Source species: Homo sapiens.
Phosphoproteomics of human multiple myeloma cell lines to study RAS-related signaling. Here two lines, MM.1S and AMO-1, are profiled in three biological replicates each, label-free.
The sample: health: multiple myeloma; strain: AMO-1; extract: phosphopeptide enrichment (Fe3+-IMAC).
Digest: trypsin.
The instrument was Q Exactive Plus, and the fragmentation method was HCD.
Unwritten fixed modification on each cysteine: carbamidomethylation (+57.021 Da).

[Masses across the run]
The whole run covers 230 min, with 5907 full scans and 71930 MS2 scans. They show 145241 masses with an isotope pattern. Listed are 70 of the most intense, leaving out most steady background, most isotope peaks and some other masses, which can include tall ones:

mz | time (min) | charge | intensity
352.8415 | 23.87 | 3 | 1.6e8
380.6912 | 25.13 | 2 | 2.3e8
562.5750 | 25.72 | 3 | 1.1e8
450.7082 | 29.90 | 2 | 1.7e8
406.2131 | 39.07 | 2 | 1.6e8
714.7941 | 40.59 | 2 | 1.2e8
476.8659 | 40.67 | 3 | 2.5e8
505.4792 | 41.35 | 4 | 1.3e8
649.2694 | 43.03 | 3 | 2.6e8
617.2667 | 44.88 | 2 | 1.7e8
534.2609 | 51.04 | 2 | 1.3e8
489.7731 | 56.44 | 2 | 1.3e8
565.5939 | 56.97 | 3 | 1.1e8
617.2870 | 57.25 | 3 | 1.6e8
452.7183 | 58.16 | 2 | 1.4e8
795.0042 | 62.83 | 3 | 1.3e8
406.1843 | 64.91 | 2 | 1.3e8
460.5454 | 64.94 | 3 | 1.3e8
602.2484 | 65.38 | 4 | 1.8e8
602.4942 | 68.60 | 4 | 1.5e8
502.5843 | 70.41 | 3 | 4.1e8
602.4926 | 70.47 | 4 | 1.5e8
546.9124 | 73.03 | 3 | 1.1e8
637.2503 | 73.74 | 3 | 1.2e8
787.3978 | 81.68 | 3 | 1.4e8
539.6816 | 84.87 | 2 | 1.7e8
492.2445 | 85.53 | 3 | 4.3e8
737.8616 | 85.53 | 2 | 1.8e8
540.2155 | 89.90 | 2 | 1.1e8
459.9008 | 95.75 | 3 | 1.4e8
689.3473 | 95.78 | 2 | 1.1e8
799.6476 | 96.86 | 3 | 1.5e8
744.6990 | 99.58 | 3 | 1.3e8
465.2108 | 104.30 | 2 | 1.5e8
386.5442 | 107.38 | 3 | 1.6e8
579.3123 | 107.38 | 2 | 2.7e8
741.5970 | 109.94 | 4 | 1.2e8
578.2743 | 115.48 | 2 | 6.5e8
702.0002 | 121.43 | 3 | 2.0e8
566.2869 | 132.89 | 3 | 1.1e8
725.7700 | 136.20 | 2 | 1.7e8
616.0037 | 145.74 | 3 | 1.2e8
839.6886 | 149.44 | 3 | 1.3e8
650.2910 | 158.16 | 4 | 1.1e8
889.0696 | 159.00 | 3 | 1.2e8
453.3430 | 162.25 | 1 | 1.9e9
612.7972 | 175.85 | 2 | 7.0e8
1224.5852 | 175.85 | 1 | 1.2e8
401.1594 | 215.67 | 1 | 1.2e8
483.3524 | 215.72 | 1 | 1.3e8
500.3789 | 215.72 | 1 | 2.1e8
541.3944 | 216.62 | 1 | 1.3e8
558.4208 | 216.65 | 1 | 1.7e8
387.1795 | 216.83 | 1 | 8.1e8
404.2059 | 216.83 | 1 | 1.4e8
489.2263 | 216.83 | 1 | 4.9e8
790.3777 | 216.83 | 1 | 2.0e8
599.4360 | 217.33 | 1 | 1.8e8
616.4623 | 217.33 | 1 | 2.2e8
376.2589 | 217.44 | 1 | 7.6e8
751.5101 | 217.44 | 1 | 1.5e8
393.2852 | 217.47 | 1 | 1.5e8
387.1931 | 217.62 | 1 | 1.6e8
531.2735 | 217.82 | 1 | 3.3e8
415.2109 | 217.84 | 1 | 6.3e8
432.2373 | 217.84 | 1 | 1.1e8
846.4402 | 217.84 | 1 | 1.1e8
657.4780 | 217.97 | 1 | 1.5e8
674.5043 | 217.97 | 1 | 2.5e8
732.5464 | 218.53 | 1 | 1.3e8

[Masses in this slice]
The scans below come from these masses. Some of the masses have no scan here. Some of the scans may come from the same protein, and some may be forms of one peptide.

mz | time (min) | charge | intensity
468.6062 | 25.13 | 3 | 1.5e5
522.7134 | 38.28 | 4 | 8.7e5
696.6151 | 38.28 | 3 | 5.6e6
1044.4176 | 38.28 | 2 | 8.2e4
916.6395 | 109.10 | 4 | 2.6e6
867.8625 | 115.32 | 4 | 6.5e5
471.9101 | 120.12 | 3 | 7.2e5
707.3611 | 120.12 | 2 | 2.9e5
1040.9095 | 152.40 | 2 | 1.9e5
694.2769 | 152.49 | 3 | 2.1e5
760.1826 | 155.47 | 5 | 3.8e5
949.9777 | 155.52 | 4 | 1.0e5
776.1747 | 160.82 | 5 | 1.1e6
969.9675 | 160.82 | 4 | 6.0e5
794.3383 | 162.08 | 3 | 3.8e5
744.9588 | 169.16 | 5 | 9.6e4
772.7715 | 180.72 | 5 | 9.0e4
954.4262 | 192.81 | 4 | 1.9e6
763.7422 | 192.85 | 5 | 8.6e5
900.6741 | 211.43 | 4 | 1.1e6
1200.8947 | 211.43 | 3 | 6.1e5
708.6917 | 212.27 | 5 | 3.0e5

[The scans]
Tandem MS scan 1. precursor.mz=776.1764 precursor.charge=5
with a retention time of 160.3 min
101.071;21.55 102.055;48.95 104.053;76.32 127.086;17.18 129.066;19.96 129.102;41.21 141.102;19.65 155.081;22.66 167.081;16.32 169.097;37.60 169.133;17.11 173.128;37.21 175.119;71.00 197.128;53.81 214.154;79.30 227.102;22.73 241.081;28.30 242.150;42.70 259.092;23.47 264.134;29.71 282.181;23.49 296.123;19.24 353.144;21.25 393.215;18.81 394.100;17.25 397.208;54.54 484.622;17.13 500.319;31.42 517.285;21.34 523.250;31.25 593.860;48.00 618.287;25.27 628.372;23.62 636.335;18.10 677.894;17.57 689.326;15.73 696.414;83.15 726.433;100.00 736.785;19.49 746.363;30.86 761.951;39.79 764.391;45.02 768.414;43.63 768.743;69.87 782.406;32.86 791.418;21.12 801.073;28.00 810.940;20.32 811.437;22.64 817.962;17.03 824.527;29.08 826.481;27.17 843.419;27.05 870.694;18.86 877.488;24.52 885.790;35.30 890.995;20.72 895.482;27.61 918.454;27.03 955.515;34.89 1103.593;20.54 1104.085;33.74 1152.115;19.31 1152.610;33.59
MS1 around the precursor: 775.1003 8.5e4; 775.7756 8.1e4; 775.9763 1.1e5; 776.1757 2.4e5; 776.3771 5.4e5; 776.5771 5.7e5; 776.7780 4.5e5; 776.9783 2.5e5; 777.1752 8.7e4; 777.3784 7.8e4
Plausible peptides:
  QLPALDGSLMGPES(+79.97)PPAQEEEAPVS(+79.97)PHKKPAPQKR (highly likely, 90%)
Source protein: Protein KRI1 homolog (KRI1, Q8N9T8)
Peak labels: {"175.12": "y_1+", "696.41": "y_6+", "593.86": "y_10++", "517.29": "y_13+++", "810.94": "y_14++", "801.07": "y_21+++", "242.15": "b_2+", "782.41": "b_8+", "895.48": "b_9+", "628.37": "y_11-H3PO4++", "726.43": "y_13-H3PO4++", "761.95": "y_14-H3PO4++", "891.00": "y_16-H3PO4++", "955.52": "y_17-H3PO4++", "1103.59": "y_20-H3PO4++", "1152.12": "y_21-H3PO4++", "393.22": "b_4-NH3+", "764.39": "b_8-H2O+", "101.07": "a_1+", "214.15": "a_2+", "127.09": "int GP-CO", "141.10": "int PA-CO", "155.08": "int GP", "169.10": "int PA", "169.13": "int PV-CO", "197.13": "int PV", "227.10": "int PE", "241.08": "int EE-H2O", "259.09": "int EE", "282.18": "int LPA", "394.10": "int PES(+79.97)", "397.21": "int PALD", "523.25": "int PPAQE", "102.06": "imm(E)", "104.05": "imm(M)", "811.44": "y_14++ isotope", "1104.09": "y_20-H3PO4++ isotope", "1152.61": "y_21-H3PO4++ isotope"}

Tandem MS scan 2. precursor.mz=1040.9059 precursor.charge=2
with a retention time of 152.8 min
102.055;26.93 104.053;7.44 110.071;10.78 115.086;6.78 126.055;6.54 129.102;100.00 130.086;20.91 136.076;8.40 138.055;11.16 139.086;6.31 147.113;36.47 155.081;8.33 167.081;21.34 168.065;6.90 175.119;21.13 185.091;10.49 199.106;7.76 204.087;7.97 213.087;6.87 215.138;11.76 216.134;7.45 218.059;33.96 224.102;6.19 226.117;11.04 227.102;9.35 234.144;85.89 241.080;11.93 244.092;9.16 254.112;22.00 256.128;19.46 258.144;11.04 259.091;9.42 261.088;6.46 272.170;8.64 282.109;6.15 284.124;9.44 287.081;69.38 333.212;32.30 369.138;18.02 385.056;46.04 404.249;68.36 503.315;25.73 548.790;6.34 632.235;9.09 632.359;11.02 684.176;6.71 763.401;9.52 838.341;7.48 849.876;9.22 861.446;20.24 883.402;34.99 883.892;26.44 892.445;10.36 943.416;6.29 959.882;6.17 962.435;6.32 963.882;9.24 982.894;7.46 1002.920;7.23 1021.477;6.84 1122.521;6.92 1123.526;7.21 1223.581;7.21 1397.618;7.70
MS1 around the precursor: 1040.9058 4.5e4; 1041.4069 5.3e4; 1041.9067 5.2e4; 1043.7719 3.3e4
Plausible peptides:
  CGS(+79.97)PSDSSTTEEMEVAVSK (almost certain, 98%)
Source protein: RAC-beta serine/threonine-protein kinase (AKT2, P31751)
Peak labels: {"147.11": "y_1+", "234.14": "y_2+", "333.21": "y_3+", "404.25": "y_4+", "503.32": "y_5+", "632.36": "y_6+", "763.40": "y_7+", "892.45": "y_8+", "1021.48": "y_9+", "1122.52": "y_10+", "1223.58": "y_11+", "218.06": "b_2+", "385.06": "b_3+", "684.18": "b_6+", "129.10": "y_1-H2O+", "130.09": "y_1-NH3+", "216.13": "y_2-H2O+", "883.40": "y_17-H3PO4++", "287.08": "b_3-H3PO4+", "167.08": "int PS-H2O", "185.09": "int PS", "241.08": "int EE-H2O", "258.14": "int AVS", "259.09": "int EE", "261.09": "int EM", "102.06": "imm(E)", "104.05": "imm(M)", "1123.53": "y_10+ isotope"}

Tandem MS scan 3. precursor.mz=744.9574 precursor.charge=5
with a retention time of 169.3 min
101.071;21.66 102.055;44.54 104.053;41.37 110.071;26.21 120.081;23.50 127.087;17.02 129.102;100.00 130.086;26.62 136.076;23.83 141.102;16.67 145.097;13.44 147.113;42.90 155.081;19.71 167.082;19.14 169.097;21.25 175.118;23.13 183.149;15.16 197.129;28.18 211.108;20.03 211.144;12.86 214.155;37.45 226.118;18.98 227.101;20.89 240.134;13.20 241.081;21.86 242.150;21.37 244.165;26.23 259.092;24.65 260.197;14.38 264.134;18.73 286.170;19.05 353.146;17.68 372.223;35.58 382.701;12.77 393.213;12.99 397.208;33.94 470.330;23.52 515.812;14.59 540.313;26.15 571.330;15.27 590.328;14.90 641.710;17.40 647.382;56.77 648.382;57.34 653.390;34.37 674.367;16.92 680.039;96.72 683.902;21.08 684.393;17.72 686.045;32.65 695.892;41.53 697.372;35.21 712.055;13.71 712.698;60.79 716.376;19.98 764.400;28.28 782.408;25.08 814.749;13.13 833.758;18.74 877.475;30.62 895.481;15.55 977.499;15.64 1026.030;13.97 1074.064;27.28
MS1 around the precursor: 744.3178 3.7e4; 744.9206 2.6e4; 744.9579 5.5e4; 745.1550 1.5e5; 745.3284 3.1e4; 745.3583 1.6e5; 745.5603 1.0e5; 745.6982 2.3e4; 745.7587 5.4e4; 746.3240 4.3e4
Compared with scan 1, the neutral mass is about 156.09 Da lighter. The peaks in common include that scan's b_2+, b_8+ and b_9+. Moved by the same mass, divided by the ion's charge: scan 1's y_6+ to 540.31 (y_5+ here), y_10++ to 515.81 (y_9++ here).
Plausible peptides:
  QLPALDGSLMGPES(+79.97)PPAQEEEAPVS(+79.97)PHKKPAPQK (more likely than not, 80%)
  QLPALDGS(+79.97)LMGPESPPAQEEEAPVS(+79.97)PHKKPAPQK (less likely, 10%)
Localization is not certain.
Source protein: Protein KRI1 homolog (KRI1, Q8N9T8)
Peak labels (best match): {"147.11": "y_1+", "372.22": "y_3+", "540.31": "y_5+", "515.81": "y_9++", "697.37": "y_12++", "242.15": "b_2+", "782.41": "b_8+", "895.48": "b_9+", "129.10": "y_1-H2O+", "130.09": "y_1-NH3+", "648.38": "y_12-H3PO4++", "683.90": "y_13-H3PO4++", "1074.06": "y_20-H3PO4++", "393.21": "b_4-NH3+", "764.40": "b_8-H2O+", "877.48": "b_9-H2O+", "101.07": "a_1+", "214.16": "a_2+", "397.21": "int PALD", "102.06": "imm(E)", "104.05": "imm(M)", "110.07": "imm(H)"}

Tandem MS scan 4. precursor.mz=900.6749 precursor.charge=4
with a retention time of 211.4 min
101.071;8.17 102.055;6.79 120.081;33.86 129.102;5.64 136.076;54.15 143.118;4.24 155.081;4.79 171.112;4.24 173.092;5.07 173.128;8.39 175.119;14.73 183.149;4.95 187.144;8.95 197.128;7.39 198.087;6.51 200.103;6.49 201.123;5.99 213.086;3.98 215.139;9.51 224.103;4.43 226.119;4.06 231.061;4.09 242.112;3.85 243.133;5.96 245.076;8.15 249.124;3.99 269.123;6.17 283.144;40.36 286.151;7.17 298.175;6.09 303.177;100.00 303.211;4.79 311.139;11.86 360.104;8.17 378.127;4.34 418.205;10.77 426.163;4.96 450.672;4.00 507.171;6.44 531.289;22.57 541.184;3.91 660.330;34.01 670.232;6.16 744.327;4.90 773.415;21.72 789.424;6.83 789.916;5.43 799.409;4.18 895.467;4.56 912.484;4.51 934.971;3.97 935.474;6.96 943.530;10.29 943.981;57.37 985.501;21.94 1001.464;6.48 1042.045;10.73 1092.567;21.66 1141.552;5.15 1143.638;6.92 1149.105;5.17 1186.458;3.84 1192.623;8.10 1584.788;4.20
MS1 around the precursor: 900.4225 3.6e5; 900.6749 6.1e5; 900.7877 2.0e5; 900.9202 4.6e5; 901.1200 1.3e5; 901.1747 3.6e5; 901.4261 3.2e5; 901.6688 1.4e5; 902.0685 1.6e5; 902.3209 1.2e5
Plausible peptides:
  YFDDEFTAQSITIT(+79.97)PPDRYDSLGLLELDQR at M+1 (almost certain, 99%)
Source protein: RAC-beta serine/threonine-protein kinase (AKT2, P31751)
Peak labels: {"175.12": "y_1+", "303.18": "y_2+", "418.21": "y_3+", "531.29": "y_4+", "660.33": "y_5+", "773.42": "y_6+", "943.53": "y_8+", "1143.64": "y_10+", "789.42": "y_13++", "895.47": "y_15++", "943.98": "y_16++", "1141.55": "y_19++", "311.14": "b_2+", "426.16": "b_3+", "541.18": "b_4+", "670.23": "b_5+", "286.15": "y_2-NH3+", "934.97": "y_16-H2O++", "935.47": "y_16-NH3++", "985.50": "y_17-H3PO4++", "1042.05": "y_18-H3PO4++", "1092.57": "y_19-H3PO4++", "1149.11": "y_20-H3PO4++", "1192.62": "y_21-H3PO4++", "1186.46": "b_10-H2O+", "283.14": "a_2+", "143.12": "int LG-CO", "155.08": "int TA-H2O", "171.11": "int LG", "173.09": "int TA", "173.13": "int SI-CO", "187.14": "int IT-CO", "197.13": "int IT-H2O", "200.10": "int AQ", "201.12": "int SI", "213.09": "int PD", "215.14": "int IT", "231.06": "int DD", "243.13": "int LE", "245.08": "int DE", "249.12": "int FT", "360.10": "int DDE", "378.13": "int FDD", "507.17": "int FDDE", "744.33": "int PPDRYD", "101.07": "imm(Q)", "102.06": "imm(E)", "120.08": "imm(F)", "136.08": "imm(Y)"}

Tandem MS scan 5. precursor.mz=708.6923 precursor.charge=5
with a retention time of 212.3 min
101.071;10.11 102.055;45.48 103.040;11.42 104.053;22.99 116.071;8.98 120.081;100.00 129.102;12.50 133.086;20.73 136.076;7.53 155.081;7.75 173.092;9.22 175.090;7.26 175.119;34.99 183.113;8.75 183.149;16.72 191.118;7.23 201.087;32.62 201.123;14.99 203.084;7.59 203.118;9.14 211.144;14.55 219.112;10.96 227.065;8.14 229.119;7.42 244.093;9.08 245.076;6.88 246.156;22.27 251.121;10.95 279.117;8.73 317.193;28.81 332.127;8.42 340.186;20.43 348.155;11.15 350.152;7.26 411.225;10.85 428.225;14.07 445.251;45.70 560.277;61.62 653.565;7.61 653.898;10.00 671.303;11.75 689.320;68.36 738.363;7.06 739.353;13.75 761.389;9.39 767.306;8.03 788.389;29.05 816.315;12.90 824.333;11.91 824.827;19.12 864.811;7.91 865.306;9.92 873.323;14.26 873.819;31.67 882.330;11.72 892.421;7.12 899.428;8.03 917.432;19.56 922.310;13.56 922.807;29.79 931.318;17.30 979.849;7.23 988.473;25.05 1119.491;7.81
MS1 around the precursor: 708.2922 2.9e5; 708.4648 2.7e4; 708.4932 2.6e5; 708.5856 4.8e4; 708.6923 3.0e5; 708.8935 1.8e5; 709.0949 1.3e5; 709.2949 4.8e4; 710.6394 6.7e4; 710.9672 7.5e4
Plausible peptides:
  QQFHSKPVDS(+79.97)DS(+79.97)DDDPLEAFMAEVEDQAAR at M+2 (more likely than not, 65%)
  QQFHS(+79.97)KPVDS(+79.97)DSDDDPLEAFMAEVEDQAAR at M+2 (less likely, 15%)
  QQFHS(+79.97)KPVDSDS(+79.97)DDDPLEAFMAEVEDQAAR at M+2 (less likely, 10%)
Localization is not certain.
Source protein: ATP-dependent RNA helicase DDX42 (DDX42, Q86XP3)
Peak labels (best match): {"175.12": "y_1+", "246.16": "y_2+", "317.19": "y_3+", "445.25": "y_4+", "560.28": "y_5+", "689.32": "y_6+", "788.39": "y_7+", "917.43": "y_8+", "988.47": "y_9+", "931.32": "b_15++", "979.85": "b_16++", "653.57": "b_16+++", "428.23": "y_4-NH3+", "671.30": "y_6-H2O+", "899.43": "y_8-H2O+", "738.36": "b_6-H2O+", "739.35": "b_6-NH3+", "767.31": "b_13-H3PO4++", "882.33": "b_15-H3PO4++", "922.31": "b_15-H2O++", "922.81": "b_15-NH3++", "101.07": "a_1+", "173.09": "int EA-CO", "175.09": "int MA-CO", "183.15": "int PL-CO", "191.12": "int AF-CO", "201.09": "int EA", "201.12": "int EV-CO", "203.08": "int MA", "211.14": "int PL", "219.11": "int AF", "227.07": "int ED-H2O", "229.12": "int EV", "244.09": "int DQ", "245.08": "int ED", "251.12": "int FM-CO", "279.12": "int FM", "332.13": "int MAE", "340.19": "int PLE", "348.16": "int EAF", "350.15": "int AFM", "411.23": "int PLEA", "102.06": "imm(E)", "104.05": "imm(M)", "120.08": "imm(F)", "653.90": "b_16+++ isotope"}

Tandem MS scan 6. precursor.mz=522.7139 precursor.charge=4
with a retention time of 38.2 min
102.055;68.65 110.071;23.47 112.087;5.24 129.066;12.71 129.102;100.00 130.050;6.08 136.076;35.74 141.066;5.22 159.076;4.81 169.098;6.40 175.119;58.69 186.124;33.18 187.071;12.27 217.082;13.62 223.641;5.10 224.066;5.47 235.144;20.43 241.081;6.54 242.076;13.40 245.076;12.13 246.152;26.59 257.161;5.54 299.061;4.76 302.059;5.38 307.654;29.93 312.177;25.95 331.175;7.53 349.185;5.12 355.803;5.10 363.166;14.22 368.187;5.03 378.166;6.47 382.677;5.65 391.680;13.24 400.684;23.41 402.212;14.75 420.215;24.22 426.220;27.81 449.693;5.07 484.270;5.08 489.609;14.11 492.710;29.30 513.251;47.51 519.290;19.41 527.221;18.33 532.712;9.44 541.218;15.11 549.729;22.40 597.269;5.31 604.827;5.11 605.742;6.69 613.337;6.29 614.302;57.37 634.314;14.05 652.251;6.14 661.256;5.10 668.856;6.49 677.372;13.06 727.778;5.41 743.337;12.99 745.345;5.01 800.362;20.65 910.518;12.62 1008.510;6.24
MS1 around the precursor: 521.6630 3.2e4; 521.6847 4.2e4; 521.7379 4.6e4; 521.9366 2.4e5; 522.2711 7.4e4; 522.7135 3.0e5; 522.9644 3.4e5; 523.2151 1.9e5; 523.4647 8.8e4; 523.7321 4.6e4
Plausible peptides:
  AGKYVDEENS(+79.97)DGETSNHR (almost certain, 99%)
Source protein: Protein KRI1 homolog (KRI1, Q8N9T8)
Peak labels: {"175.12": "y_1+", "312.18": "y_2+", "426.22": "y_3+", "513.25": "y_4+", "614.30": "y_5+", "307.65": "y_5++", "743.34": "y_6+", "800.36": "y_7+", "400.68": "y_7++", "129.07": "b_2+", "257.16": "b_3+", "519.29": "b_5+", "634.31": "b_6+", "597.27": "y_5-NH3+", "363.17": "y_6-H2O++", "391.68": "y_7-H2O++", "492.71": "y_9-H3PO4++", "549.73": "y_10-H3PO4++", "402.21": "b_4-H2O+", "745.35": "b_7-H2O+", "159.08": "int GE-CO", "186.12": "int GK", "187.07": "int GE", "217.08": "int DE-CO", "245.08": "int DE", "349.19": "int GKY", "378.17": "int YVD", "102.06": "imm(E)", "110.07": "imm(H)", "112.09": "imm(R-NH3)", "136.08": "imm(Y)"}

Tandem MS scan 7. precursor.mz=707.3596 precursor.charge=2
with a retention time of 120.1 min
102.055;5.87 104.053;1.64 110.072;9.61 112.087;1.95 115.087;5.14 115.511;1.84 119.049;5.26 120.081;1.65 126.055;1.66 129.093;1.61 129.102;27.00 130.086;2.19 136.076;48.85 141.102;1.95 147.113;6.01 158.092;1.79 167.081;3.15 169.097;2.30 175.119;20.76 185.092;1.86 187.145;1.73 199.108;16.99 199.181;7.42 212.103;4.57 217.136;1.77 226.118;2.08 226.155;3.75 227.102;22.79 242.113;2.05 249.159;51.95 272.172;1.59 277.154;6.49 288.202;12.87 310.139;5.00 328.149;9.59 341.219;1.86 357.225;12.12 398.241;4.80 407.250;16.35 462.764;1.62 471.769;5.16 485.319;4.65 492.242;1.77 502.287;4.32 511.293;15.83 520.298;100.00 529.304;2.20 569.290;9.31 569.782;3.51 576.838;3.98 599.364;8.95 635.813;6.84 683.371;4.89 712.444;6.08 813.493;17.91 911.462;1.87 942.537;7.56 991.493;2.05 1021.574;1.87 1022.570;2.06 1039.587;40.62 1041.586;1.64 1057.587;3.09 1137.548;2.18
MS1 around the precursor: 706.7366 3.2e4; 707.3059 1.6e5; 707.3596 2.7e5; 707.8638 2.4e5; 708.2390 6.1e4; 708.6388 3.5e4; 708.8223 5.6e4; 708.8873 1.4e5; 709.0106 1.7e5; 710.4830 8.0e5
Plausible peptides:
  YIPETLNKS(+79.97)IR (almost certain, 99%)
Source protein: Tyrosine-protein kinase JAK1 (JAK1, P23458)
Peak labels: {"175.12": "y_1+", "288.20": "y_2+", "911.46": "y_7+", "1137.55": "y_9+", "569.29": "y_9++", "277.15": "b_2+", "158.09": "y_1-NH3+", "357.23": "y_3-H3PO4+", "485.32": "y_4-H3PO4+", "599.36": "y_5-H3PO4+", "712.44": "y_6-H3PO4+", "813.49": "y_7-H3PO4+", "407.25": "y_7-H3PO4++", "942.54": "y_8-H3PO4+", "471.77": "y_8-H3PO4++", "1039.59": "y_9-H3PO4+", "520.30": "y_9-H3PO4++", "576.84": "y_10-H3PO4++", "249.16": "a_2+", "199.11": "int PE-CO", "227.10": "int PE", "310.14": "int PET-H2O", "328.15": "int PET", "683.37": "int PETLNK", "102.06": "imm(E)", "112.09": "imm(R-NH3)", "136.08": "imm(Y)"}

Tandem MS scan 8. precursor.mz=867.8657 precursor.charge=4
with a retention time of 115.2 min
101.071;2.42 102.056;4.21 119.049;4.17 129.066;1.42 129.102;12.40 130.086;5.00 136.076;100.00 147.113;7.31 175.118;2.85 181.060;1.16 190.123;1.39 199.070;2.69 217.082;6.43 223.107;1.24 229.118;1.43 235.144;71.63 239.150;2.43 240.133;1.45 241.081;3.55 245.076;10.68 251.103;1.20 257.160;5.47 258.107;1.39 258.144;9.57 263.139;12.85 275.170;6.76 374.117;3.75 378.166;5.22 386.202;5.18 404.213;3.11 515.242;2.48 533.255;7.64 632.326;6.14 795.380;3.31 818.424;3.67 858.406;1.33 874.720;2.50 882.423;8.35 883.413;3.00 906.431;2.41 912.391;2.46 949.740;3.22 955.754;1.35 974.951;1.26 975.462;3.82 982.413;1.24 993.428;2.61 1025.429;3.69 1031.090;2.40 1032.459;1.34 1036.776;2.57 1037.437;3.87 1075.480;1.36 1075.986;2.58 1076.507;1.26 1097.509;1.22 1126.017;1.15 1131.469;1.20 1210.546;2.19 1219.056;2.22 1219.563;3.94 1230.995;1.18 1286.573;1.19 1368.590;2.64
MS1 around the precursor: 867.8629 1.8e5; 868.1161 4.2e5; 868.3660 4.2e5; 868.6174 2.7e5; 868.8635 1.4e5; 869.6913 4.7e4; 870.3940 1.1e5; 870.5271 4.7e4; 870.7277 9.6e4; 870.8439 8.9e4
Plausible peptides:
  YVDEENS(+79.97)DGETSNHRLQETSSQSYVEEQK (more likely than not, 70%)
  YVDEENSDGETS(+79.97)NHRLQETSSQSYVEEQK (less likely, 5%)
  YVDEENSDGETSNHRLQETS(+79.97)SQSYVEEQK (less likely, 5%)
  another sequence or form (less likely, 20%)
Localization is not certain.
Source protein: Protein KRI1 homolog (KRI1, Q8N9T8), if the peptide is right
Peak labels (best match): {"147.11": "y_1+", "275.17": "y_2+", "404.21": "y_3+", "533.26": "y_4+", "632.33": "y_5+", "795.38": "y_6+", "882.42": "y_7+", "1097.51": "y_9+", "906.43": "y_15++", "1126.02": "y_19++", "1219.06": "y_21++", "1031.09": "y_26+++", "263.14": "b_2+", "378.17": "b_3+", "129.10": "y_1-H2O+", "130.09": "y_1-NH3+", "257.16": "y_2-H2O+", "258.14": "y_2-NH3+", "386.20": "y_3-H2O+", "515.24": "y_4-H2O+", "1210.55": "y_21-NH3++", "235.14": "a_2+", "217.08": "int DE-CO", "223.11": "int SY-CO", "229.12": "int VE", "245.08": "int DE", "251.10": "int SY", "258.11": "int QE", "374.12": "int DEE", "101.07": "imm(Q)", "102.06": "imm(E)", "136.08": "imm(Y)", "1219.56": "y_21++ isotope"}

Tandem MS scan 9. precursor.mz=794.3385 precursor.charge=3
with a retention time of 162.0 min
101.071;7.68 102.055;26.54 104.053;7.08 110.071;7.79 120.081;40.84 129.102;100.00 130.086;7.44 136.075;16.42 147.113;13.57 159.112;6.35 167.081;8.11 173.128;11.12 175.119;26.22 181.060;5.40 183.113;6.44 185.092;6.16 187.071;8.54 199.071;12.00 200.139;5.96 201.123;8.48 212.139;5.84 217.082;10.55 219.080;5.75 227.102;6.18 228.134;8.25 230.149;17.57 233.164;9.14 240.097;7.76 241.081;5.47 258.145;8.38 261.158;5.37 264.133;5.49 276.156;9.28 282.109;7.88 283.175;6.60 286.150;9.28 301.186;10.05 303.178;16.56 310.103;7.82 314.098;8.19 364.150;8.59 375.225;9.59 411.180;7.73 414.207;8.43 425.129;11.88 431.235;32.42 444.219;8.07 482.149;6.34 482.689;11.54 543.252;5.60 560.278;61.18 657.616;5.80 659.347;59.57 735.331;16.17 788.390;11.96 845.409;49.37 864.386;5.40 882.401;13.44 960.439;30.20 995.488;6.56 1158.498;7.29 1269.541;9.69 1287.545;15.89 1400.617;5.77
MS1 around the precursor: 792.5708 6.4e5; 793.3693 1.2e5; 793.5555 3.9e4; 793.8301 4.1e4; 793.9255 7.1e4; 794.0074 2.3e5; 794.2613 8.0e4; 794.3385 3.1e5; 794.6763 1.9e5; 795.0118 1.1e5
Plausible peptides:
  TKASMSEFLES(+79.97)EDGEVEQQR at M+1 (almost certain, 99%)
Source protein: Polycomb protein SUZ12 (SUZ12, Q15022)
Peak labels: {"175.12": "y_1+", "303.18": "y_2+", "431.24": "y_3+", "560.28": "y_4+", "659.35": "y_5+", "788.39": "y_6+", "845.41": "y_7+", "960.44": "y_8+", "230.15": "b_2+", "301.19": "b_3+", "735.33": "b_7+", "882.40": "b_8+", "995.49": "b_9+", "286.15": "y_2-NH3+", "414.21": "y_3-NH3+", "543.25": "y_4-NH3+", "1158.50": "y_10-H3PO4+", "1287.55": "y_11-H3PO4+", "1400.62": "y_12-H3PO4+", "212.14": "b_2-H2O+", "283.18": "b_3-H2O+", "864.39": "b_8-H2O+", "187.07": "int GE", "199.07": "int SE-H2O", "200.14": "int KA", "217.08": "int SE", "219.08": "int SM", "233.16": "int FL-CO", "261.16": "int FL", "364.15": "int SEF", "101.07": "imm(Q)", "102.06": "imm(E)", "104.05": "imm(M)", "120.08": "imm(F)"}

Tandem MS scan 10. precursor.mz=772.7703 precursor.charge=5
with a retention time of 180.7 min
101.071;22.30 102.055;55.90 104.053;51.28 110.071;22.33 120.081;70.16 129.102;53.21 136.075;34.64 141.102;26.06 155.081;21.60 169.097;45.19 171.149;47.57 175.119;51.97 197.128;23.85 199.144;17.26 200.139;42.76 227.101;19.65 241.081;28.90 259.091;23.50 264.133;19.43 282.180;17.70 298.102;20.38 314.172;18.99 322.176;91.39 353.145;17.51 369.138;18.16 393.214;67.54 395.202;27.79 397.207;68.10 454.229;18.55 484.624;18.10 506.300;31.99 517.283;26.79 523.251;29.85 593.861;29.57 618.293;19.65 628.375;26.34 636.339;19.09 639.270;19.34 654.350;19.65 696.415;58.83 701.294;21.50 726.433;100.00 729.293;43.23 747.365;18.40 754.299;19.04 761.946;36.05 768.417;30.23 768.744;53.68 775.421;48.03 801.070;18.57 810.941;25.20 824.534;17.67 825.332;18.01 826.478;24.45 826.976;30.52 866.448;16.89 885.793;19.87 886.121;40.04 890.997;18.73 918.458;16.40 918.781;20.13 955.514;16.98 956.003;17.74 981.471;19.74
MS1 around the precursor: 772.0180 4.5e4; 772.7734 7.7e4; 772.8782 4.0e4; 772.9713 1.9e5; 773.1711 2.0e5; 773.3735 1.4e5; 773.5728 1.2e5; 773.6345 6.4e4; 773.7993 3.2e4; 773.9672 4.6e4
Relative to scan 1, the neutral mass is about 17.03 Da lighter. Recurring here: scan 1's y_1+, y_6+, y_10++, y_13+++, y_14++ and y_21+++.
Plausible peptides:
  (-17.03)-QLPALDGSLMGPES(+79.97)PPAQEEEAPVS(+79.97)PHKKPAPQKR (about even, 60%)
  (-17.03)-QLPALDGS(+79.97)LMGPESPPAQEEEAPVS(+79.97)PHKKPAPQKR (less likely, 30%)
Localization is not certain.
Source protein: Protein KRI1 homolog (KRI1, Q8N9T8)
Peak labels (best match): {"175.12": "y_1+", "696.42": "y_6+", "593.86": "y_10++", "775.42": "y_13++", "517.28": "y_13+++", "810.94": "y_14++", "801.07": "y_21+++", "322.18": "b_3+", "393.21": "b_4+", "506.30": "b_5+", "628.38": "y_11-H3PO4++", "726.43": "y_13-H3PO4++", "761.95": "y_14-H3PO4++", "826.48": "y_15-H3PO4++", "866.45": "y_15-H2O++", "891.00": "y_16-H3PO4++", "955.51": "y_17-H3PO4++", "747.37": "b_8-H2O+", "197.13": "a_2+", "282.18": "int LPA", "397.21": "int PALD", "454.23": "int PALDG", "523.25": "int PPAQE", "101.07": "imm(Q)", "102.06": "imm(E)", "104.05": "imm(M)", "110.07": "imm(H)", "826.98": "y_15-H3PO4++ isotope"}

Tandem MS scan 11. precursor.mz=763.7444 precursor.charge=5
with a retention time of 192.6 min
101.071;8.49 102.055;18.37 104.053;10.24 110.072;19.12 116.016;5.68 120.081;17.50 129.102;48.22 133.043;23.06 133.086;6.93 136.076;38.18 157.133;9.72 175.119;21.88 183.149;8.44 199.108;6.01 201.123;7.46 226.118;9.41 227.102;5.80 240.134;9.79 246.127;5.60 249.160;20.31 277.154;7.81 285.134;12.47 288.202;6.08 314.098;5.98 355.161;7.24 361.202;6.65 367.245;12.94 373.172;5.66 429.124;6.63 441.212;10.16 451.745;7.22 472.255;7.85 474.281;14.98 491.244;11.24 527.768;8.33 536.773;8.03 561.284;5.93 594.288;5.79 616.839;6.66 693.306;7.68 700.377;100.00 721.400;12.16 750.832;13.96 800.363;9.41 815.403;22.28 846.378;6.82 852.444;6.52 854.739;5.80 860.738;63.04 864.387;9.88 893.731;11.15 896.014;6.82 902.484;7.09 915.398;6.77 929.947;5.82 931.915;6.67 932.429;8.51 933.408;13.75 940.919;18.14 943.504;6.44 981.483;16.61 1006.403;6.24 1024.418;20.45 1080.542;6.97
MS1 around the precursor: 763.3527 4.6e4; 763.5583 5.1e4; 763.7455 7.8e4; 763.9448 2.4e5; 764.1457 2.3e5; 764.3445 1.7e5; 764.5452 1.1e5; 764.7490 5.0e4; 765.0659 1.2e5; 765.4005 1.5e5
Plausible peptides:
  LYFHSDTCLPLRPQEMEVDS(+79.97)EDEKDPEWLR (highly likely, 90%)
Source protein: Polycomb protein SUZ12 (SUZ12, Q15022)
Peak labels: {"175.12": "y_1+", "288.20": "y_2+", "474.28": "y_3+", "700.38": "y_5+", "815.40": "y_6+", "943.50": "y_7+", "472.26": "y_7++", "536.77": "y_8++", "594.29": "y_9++", "277.15": "b_2+", "561.28": "b_4+", "864.39": "b_7+", "1024.42": "b_8+", "527.77": "y_8-H2O++", "750.83": "y_12-H3PO4++", "800.36": "y_13-H3PO4++", "373.17": "b_6-H2O++", "846.38": "b_7-H2O+", "1006.40": "b_8-H2O+", "249.16": "a_2+", "199.11": "int PE-CO", "226.12": "int PQ", "227.10": "int PE", "285.13": "int FH", "355.16": "int PQE", "367.25": "int PLR", "721.40": "int PLRPQE", "101.07": "imm(Q)", "102.06": "imm(E)", "104.05": "imm(M)", "110.07": "imm(H)", "120.08": "imm(F)", "133.04": "imm(C(cam))", "136.08": "imm(Y)"}

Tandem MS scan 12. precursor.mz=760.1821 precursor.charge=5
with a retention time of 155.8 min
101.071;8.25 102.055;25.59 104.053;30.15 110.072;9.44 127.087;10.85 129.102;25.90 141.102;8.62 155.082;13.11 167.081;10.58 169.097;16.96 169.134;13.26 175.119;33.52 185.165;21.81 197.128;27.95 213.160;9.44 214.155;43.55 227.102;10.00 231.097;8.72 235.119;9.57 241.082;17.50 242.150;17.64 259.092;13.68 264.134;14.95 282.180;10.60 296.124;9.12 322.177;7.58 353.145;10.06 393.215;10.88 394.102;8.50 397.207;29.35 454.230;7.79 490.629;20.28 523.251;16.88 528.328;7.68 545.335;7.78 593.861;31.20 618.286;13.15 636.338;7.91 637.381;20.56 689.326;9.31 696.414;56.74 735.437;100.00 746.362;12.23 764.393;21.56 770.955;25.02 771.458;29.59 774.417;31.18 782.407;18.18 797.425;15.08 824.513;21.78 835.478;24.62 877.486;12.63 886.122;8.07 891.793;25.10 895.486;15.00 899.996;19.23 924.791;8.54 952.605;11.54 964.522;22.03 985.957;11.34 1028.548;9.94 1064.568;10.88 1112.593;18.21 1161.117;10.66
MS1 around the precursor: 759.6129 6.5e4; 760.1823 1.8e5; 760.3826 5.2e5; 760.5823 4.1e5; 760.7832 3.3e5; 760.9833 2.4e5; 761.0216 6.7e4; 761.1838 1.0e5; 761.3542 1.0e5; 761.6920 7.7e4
Against scan 1, the neutral mass is about 79.97 Da lighter. Recurring here: that scan's b_2+, b_8+, b_9+, y_1+, y_6+ and y_10++. Moved by the same mass, divided by the ion's charge: that scan's y_13+++ to 490.63, y_14++ to 770.96, y_21+++ to 774.42.
Plausible peptides:
  QLPALDGSLMGPES(+79.97)PPAQEEEAPVSPHKKPAPQKR (highly likely, 95%)
Source protein: Protein KRI1 homolog (KRI1, Q8N9T8)
Peak labels: {"175.12": "y_1+", "528.33": "y_4+", "696.41": "y_6+", "824.51": "y_7+", "952.61": "y_8+", "545.34": "y_9++", "593.86": "y_10++", "637.38": "y_11++", "735.44": "y_13++", "490.63": "y_13+++", "770.96": "y_14++", "835.48": "y_15++", "900.00": "y_16++", "964.52": "y_17++", "1028.55": "y_18++", "1112.59": "y_20++", "1161.12": "y_21++", "774.42": "y_21+++", "242.15": "b_2+", "782.41": "b_8+", "895.49": "b_9+", "322.18": "b_3-NH3+", "393.22": "b_4-NH3+", "764.39": "b_8-H2O+", "877.49": "b_9-H2O+", "101.07": "a_1+", "214.16": "a_2+", "127.09": "int GP-CO", "141.10": "int PA-CO", "155.08": "int GP", "169.10": "int PA", "169.13": "int PV-CO", "197.13": "int PV", "227.10": "int PE", "231.10": "int EE-CO", "235.12": "int PH", "241.08": "int EE-H2O", "259.09": "int EE", "282.18": "int LPA", "394.10": "int PES(+79.97)", "397.21": "int PALD", "454.23": "int PALDG", "523.25": "int PPAQE", "102.06": "imm(E)", "104.05": "imm(M)", "110.07": "imm(H)", "771.46": "y_14++ isotope"}

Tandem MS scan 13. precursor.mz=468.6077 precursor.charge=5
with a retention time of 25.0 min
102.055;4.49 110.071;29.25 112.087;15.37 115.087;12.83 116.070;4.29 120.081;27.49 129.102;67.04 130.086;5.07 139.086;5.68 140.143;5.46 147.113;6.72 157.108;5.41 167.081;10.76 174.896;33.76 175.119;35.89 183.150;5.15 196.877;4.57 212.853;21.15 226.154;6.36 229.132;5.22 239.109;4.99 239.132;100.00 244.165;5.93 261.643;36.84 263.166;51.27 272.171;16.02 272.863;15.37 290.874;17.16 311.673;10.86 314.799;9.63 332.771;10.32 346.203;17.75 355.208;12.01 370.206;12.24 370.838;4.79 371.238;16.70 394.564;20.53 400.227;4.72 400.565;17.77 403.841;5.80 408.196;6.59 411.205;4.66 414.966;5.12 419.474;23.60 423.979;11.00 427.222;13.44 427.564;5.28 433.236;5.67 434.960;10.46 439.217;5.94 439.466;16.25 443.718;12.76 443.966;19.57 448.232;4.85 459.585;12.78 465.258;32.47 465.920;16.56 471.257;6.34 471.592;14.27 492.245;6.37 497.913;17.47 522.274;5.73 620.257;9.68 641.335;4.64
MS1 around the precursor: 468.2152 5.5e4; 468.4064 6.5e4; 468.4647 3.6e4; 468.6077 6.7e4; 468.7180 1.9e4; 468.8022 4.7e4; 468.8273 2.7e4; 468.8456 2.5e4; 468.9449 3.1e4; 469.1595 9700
Plausible peptides: no reliable match

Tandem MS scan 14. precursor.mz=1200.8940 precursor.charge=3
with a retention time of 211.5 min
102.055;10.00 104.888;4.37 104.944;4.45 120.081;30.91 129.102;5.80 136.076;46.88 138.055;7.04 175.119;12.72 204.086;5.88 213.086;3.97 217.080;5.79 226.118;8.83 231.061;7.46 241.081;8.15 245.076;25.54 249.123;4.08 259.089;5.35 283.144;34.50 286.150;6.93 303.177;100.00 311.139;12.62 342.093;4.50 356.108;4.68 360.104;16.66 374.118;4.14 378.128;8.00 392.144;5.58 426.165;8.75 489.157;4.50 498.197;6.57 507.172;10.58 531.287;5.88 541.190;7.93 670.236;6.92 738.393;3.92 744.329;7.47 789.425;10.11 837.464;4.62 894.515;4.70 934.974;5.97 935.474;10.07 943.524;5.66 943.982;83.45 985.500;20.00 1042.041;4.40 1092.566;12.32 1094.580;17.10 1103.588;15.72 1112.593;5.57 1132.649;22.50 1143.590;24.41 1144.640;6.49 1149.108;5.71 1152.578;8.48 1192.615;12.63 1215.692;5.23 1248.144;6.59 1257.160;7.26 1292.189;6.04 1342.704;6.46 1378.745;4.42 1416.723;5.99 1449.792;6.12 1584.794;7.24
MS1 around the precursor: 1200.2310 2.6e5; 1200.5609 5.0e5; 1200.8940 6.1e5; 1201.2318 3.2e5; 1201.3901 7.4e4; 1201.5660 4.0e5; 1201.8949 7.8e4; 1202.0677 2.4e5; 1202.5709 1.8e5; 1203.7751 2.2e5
Plausible peptides:
  YFDDEFTAQSITIT(+79.97)PPDRYDSLGLLELDQR at M+2 (almost certain, 98%)
Source protein: RAC-beta serine/threonine-protein kinase (AKT2, P31751)
Peak labels: {"175.12": "y_1+", "303.18": "y_2+", "531.29": "y_4+", "943.52": "y_8+", "943.98": "y_16++", "311.14": "b_2+", "426.17": "b_3+", "541.19": "b_4+", "670.24": "b_5+", "286.15": "y_2-NH3+", "934.97": "y_16-H2O++", "935.47": "y_16-NH3++", "985.50": "y_17-H3PO4++", "1042.04": "y_18-H3PO4++", "1092.57": "y_19-H3PO4++", "1149.11": "y_20-H3PO4++", "1192.62": "y_21-H3PO4++", "1342.70": "y_24-H3PO4++", "283.14": "a_2+", "213.09": "int PD", "217.08": "int DE-CO", "231.06": "int DD", "245.08": "int DE", "249.12": "int FT", "342.09": "int DDE-H2O", "360.10": "int DDE", "378.13": "int FDD", "392.14": "int DEF", "507.17": "int FDDE", "744.33": "int PPDRYD", "102.06": "imm(E)", "120.08": "imm(F)", "136.08": "imm(Y)"}

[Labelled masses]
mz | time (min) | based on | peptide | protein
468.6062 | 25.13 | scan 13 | unlabelled | -
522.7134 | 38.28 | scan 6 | AGKYVDEENS(+79.97)DGETSNHR | KRI1
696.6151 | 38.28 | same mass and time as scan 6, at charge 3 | AGKYVDEENS(+79.97)DGETSNHR | KRI1
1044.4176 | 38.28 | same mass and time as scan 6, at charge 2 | AGKYVDEENS(+79.97)DGETSNHR | KRI1
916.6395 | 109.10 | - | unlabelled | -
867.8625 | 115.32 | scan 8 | YVDEENS(+79.97)DGETSNHRLQETSSQSYVEEQK (uncertain) | KRI1, if the peptide is right
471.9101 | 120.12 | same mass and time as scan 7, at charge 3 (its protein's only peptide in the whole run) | YIPETLNKS(+79.97)IR | JAK1 (rests on one peptide)
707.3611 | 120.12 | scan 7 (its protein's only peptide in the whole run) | YIPETLNKS(+79.97)IR | JAK1 (rests on one peptide)
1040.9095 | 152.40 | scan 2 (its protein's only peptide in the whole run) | CGS(+79.97)PSDSSTTEEMEVAVSK | AKT2 (rests on one peptide)
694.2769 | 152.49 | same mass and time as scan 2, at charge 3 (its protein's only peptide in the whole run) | CGS(+79.97)PSDSSTTEEMEVAVSK | AKT2 (rests on one peptide)
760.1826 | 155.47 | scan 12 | QLPALDGSLMGPES(+79.97)PPAQEEEAPVSPHKKPAPQKR | KRI1
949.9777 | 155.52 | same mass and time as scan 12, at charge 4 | QLPALDGSLMGPES(+79.97)PPAQEEEAPVSPHKKPAPQKR | KRI1
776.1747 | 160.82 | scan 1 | QLPALDGSLMGPES(+79.97)PPAQEEEAPVS(+79.97)PHKKPAPQKR | KRI1
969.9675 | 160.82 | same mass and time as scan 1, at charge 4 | QLPALDGSLMGPES(+79.97)PPAQEEEAPVS(+79.97)PHKKPAPQKR | KRI1
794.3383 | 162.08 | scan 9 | TKASMSEFLES(+79.97)EDGEVEQQR at M+1 | SUZ12
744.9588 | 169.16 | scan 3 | QLPALDGSLMGPES(+79.97)PPAQEEEAPVS(+79.97)PHKKPAPQK (site uncertain) | KRI1
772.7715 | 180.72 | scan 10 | (-17.03)-QLPALDGSLMGPES(+79.97)PPAQEEEAPVS(+79.97)PHKKPAPQKR (site uncertain) | KRI1
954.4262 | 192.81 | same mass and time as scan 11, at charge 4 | LYFHSDTCLPLRPQEMEVDS(+79.97)EDEKDPEWLR | SUZ12
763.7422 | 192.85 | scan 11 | LYFHSDTCLPLRPQEMEVDS(+79.97)EDEKDPEWLR | SUZ12
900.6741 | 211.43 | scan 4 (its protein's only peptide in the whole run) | YFDDEFTAQSITIT(+79.97)PPDRYDSLGLLELDQR at M+1 | AKT2 (rests on one peptide)
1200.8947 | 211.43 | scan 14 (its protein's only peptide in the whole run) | YFDDEFTAQSITIT(+79.97)PPDRYDSLGLLELDQR at M+2 | AKT2 (rests on one peptide)
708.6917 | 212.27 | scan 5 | QQFHSKPVDS(+79.97)DS(+79.97)DDDPLEAFMAEVEDQAAR at M+2 (site uncertain) | DDX42

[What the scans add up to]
- Scans 1, 3, 6, 10 and 12: 3 peptides of Protein KRI1 homolog (KRI1, Q8N9T8). These scans cover residues 127-144 and 615-649 of its 703 residues. Scan 8 may belong here too.
- Scans 2, 4 and 14: 2 peptides of RAC-beta serine/threonine-protein kinase (AKT2, P31751). These scans cover residues 124-142 and 438-467 of its 481 residues.
- Scans 9 and 11: 2 peptides of Polycomb protein SUZ12 (SUZ12, Q15022). These scans cover residues 536-555 and 564-593 of its 739 residues.